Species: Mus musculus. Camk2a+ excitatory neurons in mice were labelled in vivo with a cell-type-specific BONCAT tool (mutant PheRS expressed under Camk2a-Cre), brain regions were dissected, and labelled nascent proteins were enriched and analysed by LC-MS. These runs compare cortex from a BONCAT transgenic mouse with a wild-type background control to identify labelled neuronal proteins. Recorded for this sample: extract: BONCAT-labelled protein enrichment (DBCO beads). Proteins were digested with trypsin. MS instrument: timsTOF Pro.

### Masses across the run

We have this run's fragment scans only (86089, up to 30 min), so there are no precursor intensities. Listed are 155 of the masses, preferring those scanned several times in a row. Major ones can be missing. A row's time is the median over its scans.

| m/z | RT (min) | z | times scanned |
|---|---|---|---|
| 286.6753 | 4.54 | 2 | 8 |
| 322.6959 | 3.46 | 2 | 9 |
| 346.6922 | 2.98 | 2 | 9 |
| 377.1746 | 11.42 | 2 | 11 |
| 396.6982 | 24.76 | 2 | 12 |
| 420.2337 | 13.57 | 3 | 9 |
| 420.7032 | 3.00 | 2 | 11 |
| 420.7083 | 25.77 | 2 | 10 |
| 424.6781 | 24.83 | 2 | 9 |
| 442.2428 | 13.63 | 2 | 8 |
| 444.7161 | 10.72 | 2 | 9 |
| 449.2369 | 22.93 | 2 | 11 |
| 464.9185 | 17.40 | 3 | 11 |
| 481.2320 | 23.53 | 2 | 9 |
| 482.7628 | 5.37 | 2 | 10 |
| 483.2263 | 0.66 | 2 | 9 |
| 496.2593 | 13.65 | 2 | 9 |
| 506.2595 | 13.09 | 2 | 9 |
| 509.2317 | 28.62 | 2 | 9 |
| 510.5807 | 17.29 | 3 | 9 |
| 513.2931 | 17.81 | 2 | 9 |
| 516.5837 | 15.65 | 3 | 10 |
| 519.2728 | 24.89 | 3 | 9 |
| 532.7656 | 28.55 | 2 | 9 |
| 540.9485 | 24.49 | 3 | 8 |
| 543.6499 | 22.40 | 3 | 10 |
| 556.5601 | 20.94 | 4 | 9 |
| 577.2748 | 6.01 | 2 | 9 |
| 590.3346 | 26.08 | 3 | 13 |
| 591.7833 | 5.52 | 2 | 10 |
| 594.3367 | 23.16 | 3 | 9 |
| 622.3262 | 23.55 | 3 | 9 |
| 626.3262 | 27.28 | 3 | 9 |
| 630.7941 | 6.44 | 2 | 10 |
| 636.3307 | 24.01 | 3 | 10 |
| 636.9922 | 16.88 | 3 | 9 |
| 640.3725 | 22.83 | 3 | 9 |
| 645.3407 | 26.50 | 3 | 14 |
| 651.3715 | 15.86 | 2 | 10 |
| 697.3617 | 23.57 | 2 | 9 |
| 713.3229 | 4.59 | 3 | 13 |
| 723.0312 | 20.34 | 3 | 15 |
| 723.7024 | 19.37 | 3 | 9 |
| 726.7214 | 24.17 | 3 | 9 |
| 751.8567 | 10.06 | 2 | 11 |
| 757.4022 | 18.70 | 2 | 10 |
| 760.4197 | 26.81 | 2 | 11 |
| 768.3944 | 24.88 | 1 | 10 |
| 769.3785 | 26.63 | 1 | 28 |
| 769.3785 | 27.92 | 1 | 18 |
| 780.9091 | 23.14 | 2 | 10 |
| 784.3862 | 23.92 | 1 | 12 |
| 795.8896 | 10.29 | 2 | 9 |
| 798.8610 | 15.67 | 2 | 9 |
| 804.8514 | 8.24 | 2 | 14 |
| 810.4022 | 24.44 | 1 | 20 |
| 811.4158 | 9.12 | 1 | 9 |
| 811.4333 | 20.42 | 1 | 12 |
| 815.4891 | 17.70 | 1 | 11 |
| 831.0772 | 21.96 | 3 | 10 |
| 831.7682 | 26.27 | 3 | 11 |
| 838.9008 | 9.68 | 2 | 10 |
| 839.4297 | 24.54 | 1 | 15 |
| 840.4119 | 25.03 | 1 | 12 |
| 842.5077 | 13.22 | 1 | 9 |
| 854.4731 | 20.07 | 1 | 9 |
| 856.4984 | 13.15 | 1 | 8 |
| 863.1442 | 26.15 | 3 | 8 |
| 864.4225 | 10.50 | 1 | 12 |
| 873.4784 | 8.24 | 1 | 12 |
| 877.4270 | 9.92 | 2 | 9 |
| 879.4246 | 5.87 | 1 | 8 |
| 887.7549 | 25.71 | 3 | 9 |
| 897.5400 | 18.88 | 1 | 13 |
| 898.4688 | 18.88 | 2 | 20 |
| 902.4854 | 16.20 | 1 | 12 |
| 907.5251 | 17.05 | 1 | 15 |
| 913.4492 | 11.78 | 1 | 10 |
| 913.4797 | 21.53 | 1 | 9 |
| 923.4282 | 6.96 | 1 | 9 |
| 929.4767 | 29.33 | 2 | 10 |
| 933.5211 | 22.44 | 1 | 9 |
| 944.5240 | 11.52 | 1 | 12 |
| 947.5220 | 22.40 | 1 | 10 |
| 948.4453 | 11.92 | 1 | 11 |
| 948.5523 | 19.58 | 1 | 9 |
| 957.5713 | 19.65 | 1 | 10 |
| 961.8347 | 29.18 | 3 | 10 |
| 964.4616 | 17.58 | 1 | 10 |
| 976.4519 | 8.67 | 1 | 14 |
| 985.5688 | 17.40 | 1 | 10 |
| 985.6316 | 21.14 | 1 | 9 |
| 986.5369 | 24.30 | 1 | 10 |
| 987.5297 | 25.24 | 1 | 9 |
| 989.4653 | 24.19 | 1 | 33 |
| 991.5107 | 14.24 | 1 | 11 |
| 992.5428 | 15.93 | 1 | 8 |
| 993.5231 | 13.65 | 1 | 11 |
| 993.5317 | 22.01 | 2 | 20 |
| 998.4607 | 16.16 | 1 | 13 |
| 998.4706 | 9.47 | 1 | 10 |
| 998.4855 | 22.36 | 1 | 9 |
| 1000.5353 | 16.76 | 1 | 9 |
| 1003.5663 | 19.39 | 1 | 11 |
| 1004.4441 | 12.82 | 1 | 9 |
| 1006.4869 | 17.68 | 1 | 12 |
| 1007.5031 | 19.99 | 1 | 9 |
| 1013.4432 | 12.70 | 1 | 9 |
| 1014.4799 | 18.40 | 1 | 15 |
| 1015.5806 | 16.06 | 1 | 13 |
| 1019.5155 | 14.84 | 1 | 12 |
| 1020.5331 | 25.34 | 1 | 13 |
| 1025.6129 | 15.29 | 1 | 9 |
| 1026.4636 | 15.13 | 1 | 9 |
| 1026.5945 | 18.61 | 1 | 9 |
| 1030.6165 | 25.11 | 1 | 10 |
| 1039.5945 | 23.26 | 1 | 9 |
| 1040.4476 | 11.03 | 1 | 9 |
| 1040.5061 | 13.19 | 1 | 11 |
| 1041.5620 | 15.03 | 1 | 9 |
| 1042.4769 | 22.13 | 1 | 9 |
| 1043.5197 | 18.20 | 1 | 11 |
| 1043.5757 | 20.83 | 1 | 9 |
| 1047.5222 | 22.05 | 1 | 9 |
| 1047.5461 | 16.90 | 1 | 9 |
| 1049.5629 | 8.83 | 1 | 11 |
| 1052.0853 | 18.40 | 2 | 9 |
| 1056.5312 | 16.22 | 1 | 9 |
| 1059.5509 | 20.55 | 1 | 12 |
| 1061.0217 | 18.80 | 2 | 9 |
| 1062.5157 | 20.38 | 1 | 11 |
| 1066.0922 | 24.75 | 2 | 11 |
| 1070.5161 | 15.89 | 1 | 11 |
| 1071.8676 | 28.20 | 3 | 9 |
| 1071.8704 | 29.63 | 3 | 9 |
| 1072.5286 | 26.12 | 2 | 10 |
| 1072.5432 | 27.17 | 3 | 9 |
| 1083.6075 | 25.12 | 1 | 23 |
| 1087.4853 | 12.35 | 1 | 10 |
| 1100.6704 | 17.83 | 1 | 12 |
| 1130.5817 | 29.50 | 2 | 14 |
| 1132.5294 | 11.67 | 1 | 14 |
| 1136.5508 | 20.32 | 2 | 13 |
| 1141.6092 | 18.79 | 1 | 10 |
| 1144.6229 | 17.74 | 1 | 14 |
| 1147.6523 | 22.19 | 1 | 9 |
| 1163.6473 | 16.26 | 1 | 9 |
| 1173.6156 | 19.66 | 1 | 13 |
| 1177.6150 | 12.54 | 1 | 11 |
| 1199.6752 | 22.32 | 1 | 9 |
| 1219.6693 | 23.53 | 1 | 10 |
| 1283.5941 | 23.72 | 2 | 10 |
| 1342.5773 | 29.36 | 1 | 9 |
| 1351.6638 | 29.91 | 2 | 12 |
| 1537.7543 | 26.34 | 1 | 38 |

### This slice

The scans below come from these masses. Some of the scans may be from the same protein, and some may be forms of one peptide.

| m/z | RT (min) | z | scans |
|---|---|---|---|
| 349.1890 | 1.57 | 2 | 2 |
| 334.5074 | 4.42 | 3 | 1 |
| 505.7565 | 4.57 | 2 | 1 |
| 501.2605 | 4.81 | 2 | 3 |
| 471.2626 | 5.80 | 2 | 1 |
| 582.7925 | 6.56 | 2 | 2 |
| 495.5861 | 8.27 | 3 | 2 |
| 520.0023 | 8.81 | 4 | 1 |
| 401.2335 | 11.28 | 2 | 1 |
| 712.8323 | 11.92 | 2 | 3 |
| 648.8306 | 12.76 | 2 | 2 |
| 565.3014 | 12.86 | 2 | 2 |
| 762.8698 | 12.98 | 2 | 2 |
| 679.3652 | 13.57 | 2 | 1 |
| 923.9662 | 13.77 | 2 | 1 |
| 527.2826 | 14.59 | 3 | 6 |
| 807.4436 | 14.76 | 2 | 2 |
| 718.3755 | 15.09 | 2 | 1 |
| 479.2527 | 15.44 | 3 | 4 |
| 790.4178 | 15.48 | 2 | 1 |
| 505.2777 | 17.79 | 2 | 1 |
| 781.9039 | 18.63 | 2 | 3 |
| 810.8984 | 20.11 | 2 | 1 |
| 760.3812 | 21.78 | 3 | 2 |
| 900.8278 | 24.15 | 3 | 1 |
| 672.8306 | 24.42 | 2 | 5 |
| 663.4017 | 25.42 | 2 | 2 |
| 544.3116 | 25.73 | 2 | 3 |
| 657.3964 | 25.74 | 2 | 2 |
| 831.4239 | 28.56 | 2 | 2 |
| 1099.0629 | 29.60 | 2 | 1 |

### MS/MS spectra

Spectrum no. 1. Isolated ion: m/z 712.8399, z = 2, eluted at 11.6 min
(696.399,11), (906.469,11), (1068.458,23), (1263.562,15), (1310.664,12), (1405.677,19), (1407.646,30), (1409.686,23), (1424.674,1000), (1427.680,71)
Possible peptides:
1. LSRPLEC[Carbamidomethyl]SC[Carbamidomethyl]FR [toss-up]
Source protein: Ras-related GTP-binding protein B (Rragb, Q6NTA4), if the peptide is right
Annotated peaks: {"1068.46": "y(8)+", "696.40": "b(6)+", "1424.67": "parent+"}

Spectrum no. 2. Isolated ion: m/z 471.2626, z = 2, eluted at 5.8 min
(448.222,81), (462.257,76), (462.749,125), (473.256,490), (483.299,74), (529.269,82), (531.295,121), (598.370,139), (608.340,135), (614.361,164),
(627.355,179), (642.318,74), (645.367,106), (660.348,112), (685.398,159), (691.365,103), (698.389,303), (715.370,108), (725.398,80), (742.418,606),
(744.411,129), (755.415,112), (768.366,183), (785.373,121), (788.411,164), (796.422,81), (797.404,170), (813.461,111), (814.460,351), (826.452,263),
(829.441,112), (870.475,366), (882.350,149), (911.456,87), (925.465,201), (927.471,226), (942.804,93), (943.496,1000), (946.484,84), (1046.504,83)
Possible peptides:
1. AGAGSTRPKP [near certain]
Source protein: PH and SEC7 domain-containing protein 1 (Psd, Q5DTT2)
Annotated peaks: {"598.37": "y(5)+", "685.40": "y(6)+ +S", "742.42": "y(7)+ +G", "813.46": "y(8)+ +A", "870.48": "y(9)+ +G", "826.45": "b(9)+", "725.40": "y(7)-NH3+", "796.42": "y(8)-NH3+", "462.26": "parent-H2O++", "462.75": "parent-NH3++"}

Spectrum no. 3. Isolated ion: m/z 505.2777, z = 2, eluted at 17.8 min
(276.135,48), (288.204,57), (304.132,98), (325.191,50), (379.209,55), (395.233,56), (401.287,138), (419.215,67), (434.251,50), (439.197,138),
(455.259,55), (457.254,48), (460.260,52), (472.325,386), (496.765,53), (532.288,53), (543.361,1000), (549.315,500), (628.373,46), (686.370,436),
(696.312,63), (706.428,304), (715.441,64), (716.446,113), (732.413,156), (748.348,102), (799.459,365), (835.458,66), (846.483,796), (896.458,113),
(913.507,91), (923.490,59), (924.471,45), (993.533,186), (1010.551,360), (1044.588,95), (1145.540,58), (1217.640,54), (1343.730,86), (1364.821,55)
Possible peptides:
1. YGT[Dehydrated]YAALLR [very likely]
Source protein: PH and SEC7 domain-containing protein 1 (Psd, Q5DTT2)
Annotated peaks: {"288.20": "y(2)+ +LR", "401.29": "y(3)+ +L", "472.33": "y(4)+ +A", "543.36": "y(5)+ +A", "706.43": "y(6)+ +Y", "395.23": "y(7)++ +T[Dehydrated]", "846.48": "y(8)+ +G", "304.13": "b(3)+ +YGT[Dehydrated]", "276.14": "a(3)+", "496.77": "parent-NH3++"}

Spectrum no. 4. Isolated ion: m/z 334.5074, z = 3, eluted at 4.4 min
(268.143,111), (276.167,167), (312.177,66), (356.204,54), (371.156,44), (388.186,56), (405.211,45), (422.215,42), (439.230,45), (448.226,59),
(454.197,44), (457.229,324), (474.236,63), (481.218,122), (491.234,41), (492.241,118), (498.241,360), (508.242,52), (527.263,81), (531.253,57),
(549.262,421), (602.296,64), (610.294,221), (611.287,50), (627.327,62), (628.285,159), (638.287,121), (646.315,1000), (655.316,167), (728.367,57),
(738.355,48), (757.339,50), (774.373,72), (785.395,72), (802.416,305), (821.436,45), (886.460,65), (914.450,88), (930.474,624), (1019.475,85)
Possible peptides:
1. AQRPGSETR [near certain]
Source protein: PH and SEC7 domain-containing protein 1 (Psd, Q5DTT2)
Annotated peaks: {"276.17": "y(2)+ +TR", "405.21": "y(3)+ +E", "492.24": "y(4)+ +S", "549.26": "y(5)+ +G", "646.32": "y(6)+ +P", "802.42": "y(7)+ +R", "268.14": "y(7)+++", "930.47": "y(8)+ +Q", "356.20": "b(3)+ +AQR", "388.19": "y(3)-NH3+", "531.25": "y(5)-H2O+", "785.40": "y(7)-NH3+", "457.23": "y(8)-NH3++", "371.16": "int. PGSE"}

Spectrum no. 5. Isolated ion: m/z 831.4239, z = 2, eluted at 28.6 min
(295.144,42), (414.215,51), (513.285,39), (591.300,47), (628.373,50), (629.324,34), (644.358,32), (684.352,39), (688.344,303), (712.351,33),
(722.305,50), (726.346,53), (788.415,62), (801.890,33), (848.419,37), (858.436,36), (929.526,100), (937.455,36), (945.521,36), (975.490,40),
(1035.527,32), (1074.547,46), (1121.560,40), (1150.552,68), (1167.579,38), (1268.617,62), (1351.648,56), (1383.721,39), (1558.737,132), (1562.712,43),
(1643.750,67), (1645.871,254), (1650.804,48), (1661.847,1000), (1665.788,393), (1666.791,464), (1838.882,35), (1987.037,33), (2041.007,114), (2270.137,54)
Possible peptides:
1. FFVFTGM[Oxidation]TLDQALR [toss-up]
Source protein: PH and SEC7 domain-containing protein 1 (Psd, Q5DTT2), if the peptide is right
Annotated peaks: {"1121.56": "y(10)+", "1268.62": "y(11)+ +F", "684.35": "y(12)++ +V", "295.14": "b(2)+ +FF"}

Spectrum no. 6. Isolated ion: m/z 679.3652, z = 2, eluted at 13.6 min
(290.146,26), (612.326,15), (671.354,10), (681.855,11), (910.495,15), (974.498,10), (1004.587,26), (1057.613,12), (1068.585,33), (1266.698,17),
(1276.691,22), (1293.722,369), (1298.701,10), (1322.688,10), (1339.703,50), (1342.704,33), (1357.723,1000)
Possible peptides:
1. QVRPM[Oxidation]LLVDDR [toss-up]
Source protein: Haloacid dehalogenase-like hydrolase domain-containing protein 2 (Hdhd2, Q3UGR5), if the peptide is right
Annotated peaks: {"290.15": "y(2)+ +DR", "974.50": "y(8)+", "1068.59": "b(9)+", "910.50": "y(8)-CH4SO+", "1004.59": "b(9)-CH4SO+", "1357.72": "parent+"}

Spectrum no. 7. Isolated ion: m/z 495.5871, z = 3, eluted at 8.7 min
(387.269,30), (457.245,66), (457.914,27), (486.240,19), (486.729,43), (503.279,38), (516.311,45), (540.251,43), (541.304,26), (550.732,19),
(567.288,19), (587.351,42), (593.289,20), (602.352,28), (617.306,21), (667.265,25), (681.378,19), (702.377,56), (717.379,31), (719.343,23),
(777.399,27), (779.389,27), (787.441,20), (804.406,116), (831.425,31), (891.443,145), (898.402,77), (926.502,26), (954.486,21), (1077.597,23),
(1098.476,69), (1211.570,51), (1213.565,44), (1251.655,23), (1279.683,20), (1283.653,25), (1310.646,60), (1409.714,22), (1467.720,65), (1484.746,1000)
Possible peptides:
1. DRREPEDAELVR [near certain]
Source protein: A-kinase anchor protein 7 isoform alpha (Akap7, O55074)
Annotated peaks: {"387.27": "y(3)+ +LVR", "516.31": "y(4)+ +E", "587.35": "y(5)+ +A", "702.38": "y(6)+ +D", "831.43": "y(7)+ +E", "457.25": "y(11)+++", "898.40": "b(7)+", "1098.48": "b(9)+ +AE", "1211.57": "b(10)+ +L", "1310.65": "b(11)+ +V", "540.25": "b(4)-NH3+", "1484.75": "parent+"}

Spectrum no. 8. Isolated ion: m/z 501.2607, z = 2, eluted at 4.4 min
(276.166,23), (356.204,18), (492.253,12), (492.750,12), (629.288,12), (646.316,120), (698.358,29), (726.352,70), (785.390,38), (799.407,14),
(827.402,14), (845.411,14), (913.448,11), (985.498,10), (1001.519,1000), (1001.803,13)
The same neutral mass as scan 4, at another charge and at about the same time. The peaks in common include scan 4's b(3)+, y(2)+ and y(6)+.
Possible peptides:
1. AQRPGSETR [very likely]
Source protein: PH and SEC7 domain-containing protein 1 (Psd, Q5DTT2)
Annotated peaks: {"276.17": "y(2)+ +TR", "646.32": "y(6)+", "356.20": "b(3)+ +AQR", "726.35": "b(7)+", "827.40": "b(8)+ +T", "629.29": "y(6)-NH3+", "785.39": "y(7)-NH3+", "913.45": "y(8)-NH3+", "698.36": "a(7)+", "799.41": "a(8)+", "492.25": "parent-H2O++", "492.75": "parent-NH3++", "1001.52": "parent+"}

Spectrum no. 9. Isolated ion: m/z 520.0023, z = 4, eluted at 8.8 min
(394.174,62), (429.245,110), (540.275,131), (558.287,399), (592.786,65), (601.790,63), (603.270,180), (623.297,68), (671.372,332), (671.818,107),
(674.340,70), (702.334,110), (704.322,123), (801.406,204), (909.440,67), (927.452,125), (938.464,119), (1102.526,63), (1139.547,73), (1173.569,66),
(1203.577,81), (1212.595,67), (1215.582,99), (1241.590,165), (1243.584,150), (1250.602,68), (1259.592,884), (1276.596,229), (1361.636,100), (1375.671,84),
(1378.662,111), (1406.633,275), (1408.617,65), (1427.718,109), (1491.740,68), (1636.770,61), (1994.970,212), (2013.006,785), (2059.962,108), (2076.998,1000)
Possible peptides:
1. RGQTC[Carbamidomethyl]VVHYTGM[Oxidation]LED[Dehydrated]GKK [toss-up]
Source protein: Peptidyl-prolyl cis-trans isomerase FKBP1A (Fkbp1a, P26883), if the peptide is right
Annotated peaks: {"429.25": "y(4)+", "558.29": "y(5)+ +E", "671.37": "y(6)+ +L", "1139.55": "y(10)+", "1276.60": "y(11)+ +H", "1375.67": "y(12)+ +V", "603.27": "b(5)+", "702.33": "b(6)+ +V", "801.41": "b(7)+ +V", "938.46": "b(8)+ +H", "601.79": "b(10)++ +YT", "1259.59": "b(11)+ +G", "1406.63": "b(12)+ +M[Oxidation]", "540.28": "y(5)-H2O+", "1212.60": "y(11)-CH4SO+", "592.79": "b(10)-H2O++", "1241.59": "b(11)-H2O+", "674.34": "a(6)+", "2077.00": "parent+"}

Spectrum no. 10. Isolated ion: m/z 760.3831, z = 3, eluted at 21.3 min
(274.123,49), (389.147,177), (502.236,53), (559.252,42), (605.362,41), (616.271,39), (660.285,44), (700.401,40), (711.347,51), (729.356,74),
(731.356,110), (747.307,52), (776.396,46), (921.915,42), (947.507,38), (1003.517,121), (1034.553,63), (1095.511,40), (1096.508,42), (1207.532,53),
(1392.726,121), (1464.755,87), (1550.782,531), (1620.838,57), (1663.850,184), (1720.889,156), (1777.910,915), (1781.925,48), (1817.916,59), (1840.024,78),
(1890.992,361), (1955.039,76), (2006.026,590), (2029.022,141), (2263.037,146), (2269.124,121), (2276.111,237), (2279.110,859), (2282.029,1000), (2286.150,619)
Possible peptides:
1. SWDLGGISAPRPTPALGPGC[Carbamidomethyl]NR [very likely]
Source protein: PH and SEC7 domain-containing protein 1 (Psd, Q5DTT2)
Annotated peaks: {"660.29": "y(6)+", "1392.73": "y(13)+", "1550.78": "y(15)+ +SA", "1663.85": "y(16)+ +I", "1720.89": "y(17)+ +G", "1777.91": "y(18)+ +G", "1890.99": "y(19)+ +L", "2006.03": "y(20)+ +D", "1003.52": "y(20)++", "274.12": "b(2)+ +SW", "389.15": "b(3)+ +D", "502.24": "b(4)+ +L", "559.25": "b(5)+ +G", "616.27": "b(6)+ +G", "729.36": "b(7)+ +I", "711.35": "b(7)-H2O+"}

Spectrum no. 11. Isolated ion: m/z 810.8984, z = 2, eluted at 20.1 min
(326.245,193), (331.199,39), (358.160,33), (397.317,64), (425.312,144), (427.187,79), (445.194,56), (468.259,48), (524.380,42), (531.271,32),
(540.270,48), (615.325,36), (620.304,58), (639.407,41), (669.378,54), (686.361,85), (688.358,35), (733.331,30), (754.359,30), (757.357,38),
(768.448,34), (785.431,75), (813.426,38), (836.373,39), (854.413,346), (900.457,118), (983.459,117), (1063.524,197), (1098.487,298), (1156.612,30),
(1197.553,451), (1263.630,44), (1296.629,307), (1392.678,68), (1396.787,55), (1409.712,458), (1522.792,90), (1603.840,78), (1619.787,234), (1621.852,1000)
Possible peptides:
1. LDESIYDVAFHPSK [near certain]
Source protein: Striatin-3 (Strn3, Q9ERG2)
Annotated peaks: {"331.20": "y(3)+ +PSK", "468.26": "y(4)+ +H", "615.33": "y(5)+ +F", "686.36": "y(6)+ +A", "785.43": "y(7)+ +V", "900.46": "y(8)+ +D", "1063.52": "y(9)+ +Y", "1263.63": "y(11)+ +SI", "1392.68": "y(12)+ +E", "754.36": "y(13)++ +D", "358.16": "b(3)+ +LDE", "445.19": "b(4)+ +S", "836.37": "b(7)+ +IYD", "427.19": "b(4)-H2O+", "540.27": "b(5)-H2O+"}
Probable co-eluting peptide: VLLVVDEPHTDWAK, charge 2, m/z 811.43; its peaks: b(3)+ 326.25, b(4)+ 425.31, b(5)+ 524.38, y(5)+ 620.30, b(6)+ 639.41, b(7)+ 768.45, y(7)+ 854.41, y(8)+ 983.46, y(9)+ 1098.49, y(10)+ 1197.55, y(11)+ 1296.63, y(12)+ 1409.71, y(13)+ 1522.79

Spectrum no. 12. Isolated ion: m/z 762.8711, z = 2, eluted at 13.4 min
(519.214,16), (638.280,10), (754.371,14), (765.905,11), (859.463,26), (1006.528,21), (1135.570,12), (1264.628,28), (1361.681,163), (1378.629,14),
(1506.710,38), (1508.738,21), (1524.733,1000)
Possible peptides:
1. YPEEFALRDQEK [near certain]
Source protein: 6-phosphofructo-2-kinase/fructose-2,6-bisphosphatase 2 (Pfkfb2, P70265)
Annotated peaks: {"859.46": "y(7)+", "1006.53": "y(8)+ +F", "1135.57": "y(9)+ +E", "1264.63": "y(10)+ +E", "1361.68": "y(11)+ +P", "519.21": "b(4)+", "1378.63": "b(11)+", "754.37": "parent-NH3++", "1524.73": "parent+"}

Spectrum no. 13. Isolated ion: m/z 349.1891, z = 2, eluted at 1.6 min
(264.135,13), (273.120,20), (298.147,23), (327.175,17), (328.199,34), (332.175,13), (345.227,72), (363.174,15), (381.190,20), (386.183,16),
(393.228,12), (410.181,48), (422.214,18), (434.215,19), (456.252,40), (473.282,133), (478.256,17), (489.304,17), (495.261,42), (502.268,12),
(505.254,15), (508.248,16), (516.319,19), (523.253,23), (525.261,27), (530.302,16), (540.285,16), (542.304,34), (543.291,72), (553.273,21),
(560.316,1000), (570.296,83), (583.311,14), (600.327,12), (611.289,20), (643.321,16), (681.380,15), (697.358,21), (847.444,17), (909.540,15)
Possible peptides: no confident match

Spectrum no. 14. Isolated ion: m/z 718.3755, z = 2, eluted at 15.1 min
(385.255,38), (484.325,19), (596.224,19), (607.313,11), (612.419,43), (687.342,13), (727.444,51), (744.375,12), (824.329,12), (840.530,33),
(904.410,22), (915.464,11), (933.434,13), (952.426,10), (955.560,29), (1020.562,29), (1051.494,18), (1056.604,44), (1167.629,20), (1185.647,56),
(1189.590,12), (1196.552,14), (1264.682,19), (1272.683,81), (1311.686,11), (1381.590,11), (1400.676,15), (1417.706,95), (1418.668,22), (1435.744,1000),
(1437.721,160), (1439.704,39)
Possible peptides:
1. YSETDLDKVPLR [near certain]
Source protein: PH and SEC7 domain-containing protein 1 (Psd, Q5DTT2)
Annotated peaks: {"385.26": "y(3)+ +PLR", "484.33": "y(4)+ +V", "612.42": "y(5)+ +K", "727.44": "y(6)+ +D", "840.53": "y(7)+ +L", "955.56": "y(8)+ +D", "1056.60": "y(9)+ +T", "1185.65": "y(10)+ +E", "1272.68": "y(11)+ +S", "596.22": "b(5)+", "824.33": "b(7)+ +LD", "952.43": "b(8)+ +K", "1051.49": "b(9)+ +V", "1167.63": "y(10)-H2O+", "1435.74": "parent+"}

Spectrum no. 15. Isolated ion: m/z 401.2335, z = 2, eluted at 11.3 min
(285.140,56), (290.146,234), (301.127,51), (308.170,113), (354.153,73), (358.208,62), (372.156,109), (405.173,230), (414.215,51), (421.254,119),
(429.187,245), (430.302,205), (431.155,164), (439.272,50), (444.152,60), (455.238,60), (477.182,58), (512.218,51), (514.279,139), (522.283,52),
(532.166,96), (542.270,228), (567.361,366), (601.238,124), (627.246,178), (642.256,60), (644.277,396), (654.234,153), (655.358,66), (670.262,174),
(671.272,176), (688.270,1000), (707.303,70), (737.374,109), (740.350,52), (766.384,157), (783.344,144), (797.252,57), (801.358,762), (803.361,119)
Possible peptides:
1. SFHGILK [near certain]
Source protein: PH and SEC7 domain-containing protein 1 (Psd, Q5DTT2)
Annotated peaks: {"430.30": "y(4)+", "567.36": "y(5)+ +H", "429.19": "b(4)+", "542.27": "b(5)+ +I", "655.36": "b(6)+ +L", "354.15": "b(3)-H2O+", "514.28": "a(5)+"}

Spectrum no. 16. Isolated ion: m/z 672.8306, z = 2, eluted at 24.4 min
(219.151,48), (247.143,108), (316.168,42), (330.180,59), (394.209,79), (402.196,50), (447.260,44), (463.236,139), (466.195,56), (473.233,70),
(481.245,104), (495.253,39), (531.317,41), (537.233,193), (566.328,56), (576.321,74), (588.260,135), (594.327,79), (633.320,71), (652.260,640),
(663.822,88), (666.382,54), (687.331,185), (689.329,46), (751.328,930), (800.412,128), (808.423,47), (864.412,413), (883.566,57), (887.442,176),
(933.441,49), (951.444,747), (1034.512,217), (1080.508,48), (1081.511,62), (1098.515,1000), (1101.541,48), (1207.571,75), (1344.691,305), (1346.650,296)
Possible peptides: unknown

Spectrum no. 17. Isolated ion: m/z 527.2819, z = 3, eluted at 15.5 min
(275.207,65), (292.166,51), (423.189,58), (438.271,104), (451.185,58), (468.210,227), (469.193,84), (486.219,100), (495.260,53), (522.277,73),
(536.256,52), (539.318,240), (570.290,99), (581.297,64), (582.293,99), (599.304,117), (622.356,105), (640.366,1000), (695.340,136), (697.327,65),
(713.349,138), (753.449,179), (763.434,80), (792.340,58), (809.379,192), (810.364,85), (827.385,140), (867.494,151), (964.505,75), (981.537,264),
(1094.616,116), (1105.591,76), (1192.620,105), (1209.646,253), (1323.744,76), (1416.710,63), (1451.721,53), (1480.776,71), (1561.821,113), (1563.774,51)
Possible peptides:
1. QELDINNITTYKK [near certain]
Source protein: Calbindin (Calb1, P12658)
Annotated peaks: {"275.21": "y(2)+ +KK", "438.27": "y(3)+ +Y", "539.32": "y(4)+ +T", "640.37": "y(5)+ +T", "753.45": "y(6)+ +I", "867.49": "y(7)+ +N", "981.54": "y(8)+ +N", "1094.62": "y(9)+ +I", "1209.65": "y(10)+ +D", "486.22": "b(4)+", "599.30": "b(5)+ +I", "713.35": "b(6)+ +N", "827.39": "b(7)+ +N", "622.36": "y(5)-H2O+", "964.51": "y(8)-NH3+", "1192.62": "y(10)-NH3+", "468.21": "b(4)-H2O+", "469.19": "b(4)-NH3+", "581.30": "b(5)-H2O+", "695.34": "b(6)-H2O+", "809.38": "b(7)-H2O+", "810.36": "b(7)-NH3+", "1416.71": "b(12)-NH3+", "292.17": "int. YK"}

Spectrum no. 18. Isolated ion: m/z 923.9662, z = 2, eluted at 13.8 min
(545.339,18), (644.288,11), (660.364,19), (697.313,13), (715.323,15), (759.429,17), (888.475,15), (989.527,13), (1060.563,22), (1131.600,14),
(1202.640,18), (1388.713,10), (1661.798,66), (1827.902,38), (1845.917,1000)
Possible peptides:
1. ALGSEGEAAATEVDLERK picked at isotope +1 [near certain]
Source protein: STE20-like serine/threonine-protein kinase (Slk, O54988)
Annotated peaks: {"545.34": "y(4)+", "660.36": "y(5)+ +D", "759.43": "y(6)+ +V", "888.48": "y(7)+ +E", "989.53": "y(8)+ +T", "1060.56": "y(9)+ +A", "1131.60": "y(10)+ +A", "1202.64": "y(11)+ +A", "1388.71": "y(13)+ +GE", "1661.80": "y(16)+ +GSE", "644.29": "b(7)+", "715.32": "b(8)+ +A", "697.31": "b(8)-H2O+", "1845.92": "parent+"}

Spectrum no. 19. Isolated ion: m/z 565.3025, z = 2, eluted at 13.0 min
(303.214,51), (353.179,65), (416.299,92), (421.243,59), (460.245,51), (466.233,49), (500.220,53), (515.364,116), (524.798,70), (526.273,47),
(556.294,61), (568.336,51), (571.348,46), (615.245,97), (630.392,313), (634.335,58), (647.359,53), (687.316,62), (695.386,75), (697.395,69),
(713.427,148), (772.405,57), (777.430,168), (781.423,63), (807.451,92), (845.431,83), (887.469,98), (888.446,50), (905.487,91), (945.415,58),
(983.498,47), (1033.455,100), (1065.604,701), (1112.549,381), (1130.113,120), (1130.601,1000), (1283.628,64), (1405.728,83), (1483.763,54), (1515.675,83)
Possible peptides:
1. [Gln->pyro-Glu]-QLQM[Oxidation]DVIRK [near certain]
Source protein: Twinfilin-1 (Twf1, Q91YR1)
Annotated peaks: {"303.21": "y(2)+ +RK", "416.30": "y(3)+ +I", "515.36": "y(4)+ +V", "630.39": "y(5)+ +D", "777.43": "y(6)+ +M[Oxidation]", "905.49": "y(7)+ +Q", "353.18": "b(3)+ +[Gln->pyro-Glu]-QLQ", "500.22": "b(4)+ +M[Oxidation]", "615.25": "b(5)+ +D", "983.50": "b(8)+ +VIR", "713.43": "y(6)-CH4SO+", "887.47": "y(7)-H2O+", "556.29": "parent-H2O++"}

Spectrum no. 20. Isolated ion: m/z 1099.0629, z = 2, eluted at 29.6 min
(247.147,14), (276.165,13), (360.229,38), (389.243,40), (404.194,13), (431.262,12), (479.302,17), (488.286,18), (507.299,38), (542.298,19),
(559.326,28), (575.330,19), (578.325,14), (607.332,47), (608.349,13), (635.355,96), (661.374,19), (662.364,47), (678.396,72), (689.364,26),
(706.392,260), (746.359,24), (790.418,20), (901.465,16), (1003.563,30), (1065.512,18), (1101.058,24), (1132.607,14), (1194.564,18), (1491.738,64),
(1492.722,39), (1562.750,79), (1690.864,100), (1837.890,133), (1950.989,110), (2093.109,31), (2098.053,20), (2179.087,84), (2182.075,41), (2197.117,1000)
Possible peptides:
1. VFLFQAPSLEQM[Oxidation]QSWITR [near certain]
Source protein: PH and SEC7 domain-containing protein 1 (Psd, Q5DTT2)
Annotated peaks: {"276.17": "y(2)+ +TR", "389.24": "y(3)+ +I", "575.33": "y(4)+ +W", "662.36": "y(5)+ +S", "790.42": "y(6)+ +Q", "1065.51": "y(8)+ +QM[Oxidation]", "1194.56": "y(9)+ +E", "1491.74": "y(12)+ +PSL", "746.36": "y(12)++", "1562.75": "y(13)+ +A", "1837.89": "y(15)+ +FQ", "1950.99": "y(16)+ +L", "2098.05": "y(17)+ +F", "247.15": "b(2)+ +VF", "360.23": "b(3)+ +L", "507.30": "b(4)+ +F", "635.36": "b(5)+ +Q", "706.39": "b(6)+ +A", "1003.56": "b(9)+ +PSL", "1132.61": "b(10)+ +E", "689.36": "b(6)-NH3+", "479.30": "a(4)+", "678.40": "a(6)+", "2197.12": "parent+"}

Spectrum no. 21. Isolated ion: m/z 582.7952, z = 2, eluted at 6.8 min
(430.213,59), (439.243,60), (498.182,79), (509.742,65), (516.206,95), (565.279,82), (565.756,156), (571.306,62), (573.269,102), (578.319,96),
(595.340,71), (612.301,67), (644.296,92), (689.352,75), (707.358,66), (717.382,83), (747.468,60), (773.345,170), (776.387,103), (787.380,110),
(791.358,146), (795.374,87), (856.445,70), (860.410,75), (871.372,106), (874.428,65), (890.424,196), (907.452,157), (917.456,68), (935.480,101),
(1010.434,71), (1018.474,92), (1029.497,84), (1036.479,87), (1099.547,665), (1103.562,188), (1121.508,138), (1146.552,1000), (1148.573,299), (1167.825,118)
Possible peptides:
1. KEEQEFVQK [near certain]
Source protein: a variant or close relative of STE20-like serine/threonine-protein kinase (Slk, O54988)
Annotated peaks: {"907.45": "y(7)+", "1036.48": "y(8)+ +E", "644.30": "b(5)+", "791.36": "b(6)+ +F", "890.42": "b(7)+ +V", "1018.47": "b(8)+ +Q", "509.74": "b(8)++", "773.35": "b(6)-H2O+"}

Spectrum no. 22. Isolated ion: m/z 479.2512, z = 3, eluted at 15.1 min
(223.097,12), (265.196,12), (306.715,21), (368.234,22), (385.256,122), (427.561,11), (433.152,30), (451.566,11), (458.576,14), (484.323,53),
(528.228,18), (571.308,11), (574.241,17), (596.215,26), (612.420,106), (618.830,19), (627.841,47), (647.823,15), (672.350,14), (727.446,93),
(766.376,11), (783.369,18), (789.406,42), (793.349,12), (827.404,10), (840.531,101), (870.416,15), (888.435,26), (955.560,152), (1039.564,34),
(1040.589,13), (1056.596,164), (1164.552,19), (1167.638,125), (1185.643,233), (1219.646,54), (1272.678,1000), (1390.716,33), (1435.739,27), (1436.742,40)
The same neutral mass as scan 14, at another charge and at about the same time. Shared peaks include that scan's y(4)+, y(5)+, y(6)+, y(7)+, y(8)+, y(9)+, y(10)+ and y(11)+.
Possible peptides:
1. YSETDLDKVPLR [near certain]
Source protein: PH and SEC7 domain-containing protein 1 (Psd, Q5DTT2)
Annotated peaks: {"385.26": "y(3)+ +PLR", "484.32": "y(4)+ +V", "612.42": "y(5)+ +K", "306.72": "y(5)++", "727.45": "y(6)+ +D", "840.53": "y(7)+ +L", "955.56": "y(8)+ +D", "1056.60": "y(9)+ +T", "1185.64": "y(10)+ +E", "1272.68": "y(11)+ +S", "596.22": "b(5)+", "368.23": "y(3)-NH3+", "1039.56": "y(9)-NH3+", "1167.64": "y(10)-H2O+", "627.84": "y(11)-H2O++", "1435.74": "parent+", "1436.74": "parent+ 13C"}

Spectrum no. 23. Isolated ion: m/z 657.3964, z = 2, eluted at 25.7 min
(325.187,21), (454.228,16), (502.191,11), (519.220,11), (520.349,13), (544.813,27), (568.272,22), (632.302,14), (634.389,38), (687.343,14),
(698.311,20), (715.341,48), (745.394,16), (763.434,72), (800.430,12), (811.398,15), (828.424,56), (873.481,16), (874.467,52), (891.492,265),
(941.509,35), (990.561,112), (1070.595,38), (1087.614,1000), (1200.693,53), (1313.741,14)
Possible peptides:
1. LLPVQENFLLK [near certain]
Source protein: Calbindin (Calb1, P12658) (or a close relative)
Annotated peaks: {"520.35": "y(4)+", "634.39": "y(5)+ +N", "763.43": "y(6)+ +E", "891.49": "y(7)+ +Q", "990.56": "y(8)+ +V", "1087.61": "y(9)+ +P", "1200.69": "y(10)+ +L", "941.51": "b(8)+", "873.48": "y(7)-H2O+", "874.47": "y(7)-NH3+", "1070.60": "y(9)-NH3+", "325.19": "int. PVQ", "454.23": "int. PVQE", "519.22": "int. QENF", "568.27": "int. PVQEN", "715.34": "int. PVQENF"}

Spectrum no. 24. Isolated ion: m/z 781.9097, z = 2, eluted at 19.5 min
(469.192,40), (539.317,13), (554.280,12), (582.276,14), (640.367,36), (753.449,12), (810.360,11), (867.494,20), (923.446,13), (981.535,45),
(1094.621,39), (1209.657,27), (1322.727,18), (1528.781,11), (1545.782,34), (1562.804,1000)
Compared with scan 17, the neutral mass is about 17.02 Da lighter. Shared peaks include scan 17's y(4)+, y(5)+, y(6)+, y(7)+, y(8)+, y(9)+ and y(10)+. Shifted by that mass: scan 17's b(4)+ to 469.19, b(5)+ to 582.28, b(7)+ to 810.36.
Possible peptides:
1. [Gln->pyro-Glu]-QELDINNITTYKK [near certain]
Source protein: Calbindin (Calb1, P12658)
Annotated peaks: {"539.32": "y(4)+", "640.37": "y(5)+ +T", "753.45": "y(6)+ +I", "867.49": "y(7)+ +N", "981.54": "y(8)+ +N", "1094.62": "y(9)+ +I", "1209.66": "y(10)+ +D", "1322.73": "y(11)+ +L", "469.19": "b(4)+", "582.28": "b(5)+ +I", "810.36": "b(7)+ +NN", "923.45": "b(8)+ +I", "554.28": "a(5)+", "1562.80": "parent+"}

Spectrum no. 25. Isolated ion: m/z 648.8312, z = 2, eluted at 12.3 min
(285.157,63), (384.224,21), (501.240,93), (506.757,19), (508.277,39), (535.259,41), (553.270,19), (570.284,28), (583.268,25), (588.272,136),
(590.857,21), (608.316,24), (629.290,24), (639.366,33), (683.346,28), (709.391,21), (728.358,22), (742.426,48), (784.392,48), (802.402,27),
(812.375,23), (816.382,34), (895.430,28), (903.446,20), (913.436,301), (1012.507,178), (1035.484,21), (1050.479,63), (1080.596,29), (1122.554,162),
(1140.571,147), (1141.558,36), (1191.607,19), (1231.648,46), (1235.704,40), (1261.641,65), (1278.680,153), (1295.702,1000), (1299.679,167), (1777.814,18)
Possible peptides:
1. GVQVET[Dehydrated]ISPGDGR [toss-up]
2. GVQVE[Dehydrated]TISPGDGR [long shot]
Positional isomers that this scan does not fully resolve.
Source protein: Peptidyl-prolyl cis-trans isomerase FKBP1A (Fkbp1a, P26883), if the peptide is right
Annotated peaks (first sequence): {"501.24": "y(5)+", "588.27": "y(6)+ +S", "784.39": "y(8)+ +T[Dehydrated]I", "913.44": "y(9)+ +E", "1012.51": "y(10)+ +V", "506.76": "y(10)++", "1140.57": "y(11)+ +Q", "285.16": "b(3)+ +GVQ", "384.22": "b(4)+ +V", "709.39": "b(7)+ +ET[Dehydrated]I", "1122.55": "b(12)+", "683.35": "y(7)-H2O+", "895.43": "y(9)-H2O+"}

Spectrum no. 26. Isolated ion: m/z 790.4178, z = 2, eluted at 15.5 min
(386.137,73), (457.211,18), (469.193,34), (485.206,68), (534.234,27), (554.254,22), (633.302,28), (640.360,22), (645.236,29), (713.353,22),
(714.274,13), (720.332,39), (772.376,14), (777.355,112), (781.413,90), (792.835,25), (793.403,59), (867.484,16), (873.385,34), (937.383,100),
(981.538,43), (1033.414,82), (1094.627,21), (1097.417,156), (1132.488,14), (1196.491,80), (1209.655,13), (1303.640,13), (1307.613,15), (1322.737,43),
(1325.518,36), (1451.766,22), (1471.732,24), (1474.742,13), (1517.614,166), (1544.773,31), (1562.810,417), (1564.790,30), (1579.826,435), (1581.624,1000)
Same neutral mass as scan 17, in a different charge state and at about the same time. Recurring here: that scan's b(6)+, y(5)+, y(7)+, y(8)+, y(9)+ and y(10)+.
Possible peptides:
1. QELDINNITTYKK [very likely]
Source protein: Calbindin (Calb1, P12658)
Annotated peaks: {"640.36": "y(5)+", "867.48": "y(7)+ +NI", "981.54": "y(8)+ +N", "1094.63": "y(9)+ +I", "1209.66": "y(10)+ +D", "1322.74": "y(11)+ +L", "1451.77": "y(12)+ +E", "713.35": "b(6)+", "469.19": "b(4)-NH3+", "781.41": "parent-H2O++"}

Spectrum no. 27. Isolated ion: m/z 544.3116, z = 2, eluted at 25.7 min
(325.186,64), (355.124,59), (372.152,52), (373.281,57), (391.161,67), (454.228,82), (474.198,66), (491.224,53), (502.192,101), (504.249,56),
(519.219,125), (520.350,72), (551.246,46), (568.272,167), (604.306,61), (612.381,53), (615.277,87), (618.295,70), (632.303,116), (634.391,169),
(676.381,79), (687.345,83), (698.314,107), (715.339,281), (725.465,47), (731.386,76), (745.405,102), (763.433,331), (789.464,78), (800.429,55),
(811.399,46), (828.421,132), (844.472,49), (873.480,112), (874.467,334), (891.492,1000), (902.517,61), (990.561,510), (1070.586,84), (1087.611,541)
Compared with scan 23, this peptide measures about 226.17 Da lighter. Recurring here: that scan's y(4)+, y(5)+, y(6)+, y(7)+ and y(8)+. Shifted by that mass: that scan's b(8)+ to 715.34 (b(6)+ here).
Possible peptides:
1. PVQENFLLK [near certain]
Source protein: Calbindin (Calb1, P12658) (or a close relative)
Annotated peaks: {"373.28": "y(3)+ +LLK", "520.35": "y(4)+ +F", "634.39": "y(5)+ +N", "763.43": "y(6)+ +E", "891.49": "y(7)+ +Q", "990.56": "y(8)+ +V", "325.19": "b(3)+ +PVQ", "454.23": "b(4)+ +E", "568.27": "b(5)+ +N", "715.34": "b(6)+ +F", "828.42": "b(7)+ +L", "873.48": "y(7)-H2O+", "874.47": "y(7)-NH3+", "551.25": "b(5)-NH3+", "698.31": "b(6)-NH3+", "811.40": "b(7)-NH3+", "687.35": "a(6)+", "800.43": "a(7)+", "1087.61": "parent+", "372.15": "int. QEN", "391.16": "int. ENF", "519.22": "int. QENF"}

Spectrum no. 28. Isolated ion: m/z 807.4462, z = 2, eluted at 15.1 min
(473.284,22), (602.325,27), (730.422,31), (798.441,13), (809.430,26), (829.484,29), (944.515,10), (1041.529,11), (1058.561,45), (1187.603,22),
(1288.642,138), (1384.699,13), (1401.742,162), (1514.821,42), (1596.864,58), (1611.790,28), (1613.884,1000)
Possible peptides:
1. VLITENDVKEGLQR [near certain]
Source protein: ATPase WRNIP1 (Wrnip1, Q91XU0)
Annotated peaks: {"473.28": "y(4)+", "602.33": "y(5)+ +E", "730.42": "y(6)+ +K", "829.48": "y(7)+ +V", "944.52": "y(8)+ +D", "1058.56": "y(9)+ +N", "1187.60": "y(10)+ +E", "1288.64": "y(11)+ +T", "1401.74": "y(12)+ +I", "1514.82": "y(13)+ +L", "1041.53": "y(9)-NH3+", "1384.70": "y(12)-NH3+", "798.44": "parent-H2O++", "1613.88": "parent+"}

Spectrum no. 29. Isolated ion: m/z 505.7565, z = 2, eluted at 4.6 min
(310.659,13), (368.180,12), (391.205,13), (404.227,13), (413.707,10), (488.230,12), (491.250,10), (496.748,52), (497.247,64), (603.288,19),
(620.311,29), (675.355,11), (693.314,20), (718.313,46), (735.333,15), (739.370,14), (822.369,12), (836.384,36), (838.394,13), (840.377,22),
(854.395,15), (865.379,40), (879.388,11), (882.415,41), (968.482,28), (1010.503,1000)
Possible peptides:
1. KFDSSRDR [near certain]
Source protein: Peptidyl-prolyl cis-trans isomerase FKBP1A (Fkbp1a, P26883) (or a close relative)
Annotated peaks: {"620.31": "y(5)+", "310.66": "y(5)++", "735.33": "y(6)+ +D", "368.18": "y(6)++", "882.42": "y(7)+ +F", "391.21": "b(3)+ +KFD", "836.38": "b(7)+", "603.29": "y(5)-NH3+", "718.31": "y(6)-NH3+", "865.38": "y(7)-NH3+", "496.75": "parent-H2O++", "497.25": "parent-NH3++", "1010.50": "parent+"}

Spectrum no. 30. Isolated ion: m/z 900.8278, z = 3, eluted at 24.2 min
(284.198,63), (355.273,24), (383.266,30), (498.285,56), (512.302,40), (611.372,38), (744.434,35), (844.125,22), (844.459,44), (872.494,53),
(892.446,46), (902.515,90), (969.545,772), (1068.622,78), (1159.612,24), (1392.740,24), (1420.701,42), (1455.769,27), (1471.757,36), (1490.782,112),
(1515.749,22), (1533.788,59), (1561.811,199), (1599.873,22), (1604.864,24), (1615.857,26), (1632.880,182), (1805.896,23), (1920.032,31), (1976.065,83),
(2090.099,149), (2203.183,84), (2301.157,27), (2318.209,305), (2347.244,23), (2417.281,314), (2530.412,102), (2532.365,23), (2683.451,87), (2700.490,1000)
Possible peptides:
1. AVLVDLNGTLHIEDAAVPGAQEALKR [very likely]
Source protein: Haloacid dehalogenase-like hydrolase domain-containing protein 2 (Hdhd2, Q3UGR5)
Annotated peaks: {"744.43": "y(6)+", "872.49": "y(8)+ +GA", "969.55": "y(9)+ +P", "1068.62": "y(10)+ +V", "1976.07": "y(19)+", "2090.10": "y(20)+ +N", "2203.18": "y(21)+ +L", "2318.21": "y(22)+ +D", "1159.61": "y(22)++", "2417.28": "y(23)+ +V", "844.13": "y(24)+++ +L", "284.20": "b(3)+ +AVL", "383.27": "b(4)+ +V", "498.29": "b(5)+ +D", "611.37": "b(6)+ +L", "1490.78": "b(14)+", "1561.81": "b(15)+ +A", "1632.88": "b(16)+ +A", "2301.16": "y(22)-NH3+", "1615.86": "b(16)-NH3+", "355.27": "a(4)+", "1604.86": "a(16)+", "844.46": "y(24)+++ 13C"}

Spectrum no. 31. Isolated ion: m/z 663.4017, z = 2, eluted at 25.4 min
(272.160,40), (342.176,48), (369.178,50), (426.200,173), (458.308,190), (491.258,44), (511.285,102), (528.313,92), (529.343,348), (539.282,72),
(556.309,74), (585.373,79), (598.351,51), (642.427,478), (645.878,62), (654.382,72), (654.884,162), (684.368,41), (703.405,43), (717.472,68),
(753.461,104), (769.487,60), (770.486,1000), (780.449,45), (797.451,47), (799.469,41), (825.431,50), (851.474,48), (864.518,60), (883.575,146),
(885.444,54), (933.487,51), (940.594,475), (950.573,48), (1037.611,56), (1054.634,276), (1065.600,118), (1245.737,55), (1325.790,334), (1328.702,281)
Possible peptides:
1. TGLNGLQLAVLAR [near certain]
Source protein: ATPase WRNIP1 (Wrnip1, Q91XU0)
Annotated peaks: {"458.31": "y(4)+", "529.34": "y(5)+ +A", "642.43": "y(6)+ +L", "770.49": "y(7)+ +Q", "883.58": "y(8)+ +L", "940.59": "y(9)+ +G", "1054.63": "y(10)+ +N", "272.16": "b(3)+ +TGL", "556.31": "b(6)+ +NGL", "684.37": "b(7)+ +Q", "797.45": "b(8)+ +L", "753.46": "y(7)-NH3+", "1037.61": "y(10)-NH3+", "369.18": "b(4)-NH3+", "426.20": "b(5)-NH3+", "539.28": "b(6)-NH3+", "528.31": "a(6)+", "654.88": "parent-NH3++", "1325.79": "parent+", "342.18": "int. GLNG"}

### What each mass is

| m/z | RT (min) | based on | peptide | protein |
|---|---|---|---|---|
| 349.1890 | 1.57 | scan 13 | unassigned | - |
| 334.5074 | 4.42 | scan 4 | AQRPGSETR | Psd |
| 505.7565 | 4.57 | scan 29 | KFDSSRDR | Fkbp1a (or a close relative) |
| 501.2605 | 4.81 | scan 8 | AQRPGSETR | Psd |
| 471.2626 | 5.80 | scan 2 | AGAGSTRPKP | Psd |
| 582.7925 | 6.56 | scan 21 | KEEQEFVQK | a variant or close relative of Slk |
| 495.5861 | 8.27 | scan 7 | DRREPEDAELVR | Akap7 |
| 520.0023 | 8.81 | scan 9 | RGQTC[Carbamidomethyl]VVHYTGM[Oxidation]LED[Dehydrated]GKK (only a guess) | Fkbp1a, if the peptide is right |
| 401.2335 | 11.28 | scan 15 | SFHGILK | Psd |
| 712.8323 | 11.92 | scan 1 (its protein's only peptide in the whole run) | LSRPLEC[Carbamidomethyl]SC[Carbamidomethyl]FR (uncertain) | Rragb, if the peptide is right (rests on one peptide) |
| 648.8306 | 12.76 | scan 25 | GVQVET[Dehydrated]ISPGDGR (uncertain) | Fkbp1a, if the peptide is right |
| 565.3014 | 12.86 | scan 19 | [Gln->pyro-Glu]-QLQM[Oxidation]DVIRK | Twf1 |
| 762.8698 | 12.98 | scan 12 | YPEEFALRDQEK | Pfkfb2 |
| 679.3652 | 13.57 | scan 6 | QVRPM[Oxidation]LLVDDR (uncertain) | Hdhd2, if the peptide is right |
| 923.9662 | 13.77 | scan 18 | ALGSEGEAAATEVDLERK picked at isotope +1 | Slk |
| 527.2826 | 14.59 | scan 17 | QELDINNITTYKK | Calb1 |
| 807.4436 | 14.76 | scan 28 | VLITENDVKEGLQR | Wrnip1 |
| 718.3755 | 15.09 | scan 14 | YSETDLDKVPLR | Psd |
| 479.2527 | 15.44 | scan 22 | YSETDLDKVPLR | Psd |
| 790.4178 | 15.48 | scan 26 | QELDINNITTYKK | Calb1 |
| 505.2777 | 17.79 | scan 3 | YGT[Dehydrated]YAALLR | Psd |
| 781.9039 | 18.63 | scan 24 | [Gln->pyro-Glu]-QELDINNITTYKK | Calb1 |
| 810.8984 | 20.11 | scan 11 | LDESIYDVAFHPSK | Strn3 |
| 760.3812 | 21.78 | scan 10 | SWDLGGISAPRPTPALGPGC[Carbamidomethyl]NR | Psd |
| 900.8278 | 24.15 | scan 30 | AVLVDLNGTLHIEDAAVPGAQEALKR | Hdhd2 |
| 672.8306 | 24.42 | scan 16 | unassigned | - |
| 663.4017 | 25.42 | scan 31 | TGLNGLQLAVLAR | Wrnip1 |
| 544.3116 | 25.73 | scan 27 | PVQENFLLK | Calb1 (or a close relative) |
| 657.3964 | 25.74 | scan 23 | LLPVQENFLLK | Calb1 (or a close relative) |
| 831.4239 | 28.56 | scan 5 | FFVFTGM[Oxidation]TLDQALR (uncertain) | Psd, if the peptide is right |
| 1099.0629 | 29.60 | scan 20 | VFLFQAPSLEQM[Oxidation]QSWITR | Psd |

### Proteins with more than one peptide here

- Scans 2, 3, 4, 8, 10, 14, 15, 20 and 22: 7 peptides of PH and SEC7 domain-containing protein 1 (Psd, Q5DTT2). These scans cover residues 126-147, 282-293, 785-791, 846-863, 952-960 and 1006-1024 of its 1024 residues. Scan 5 may belong here too.
- Scans 17, 23, 24, 26 and 27: 3 peptides of Calbindin (Calb1, P12658). These scans cover residues 170-180 and 224-236 of its 261 residues. 2 of the peptides could also come from a close relative.
- Scans 18 and 21: 2 peptides of STE20-like serine/threonine-protein kinase (Slk, O54988) or of its close relatives.
- Scans 28 and 31: 2 peptides of ATPase WRNIP1 (Wrnip1, Q91XU0). These scans cover residues 437-449 and 469-482 of its 660 residues.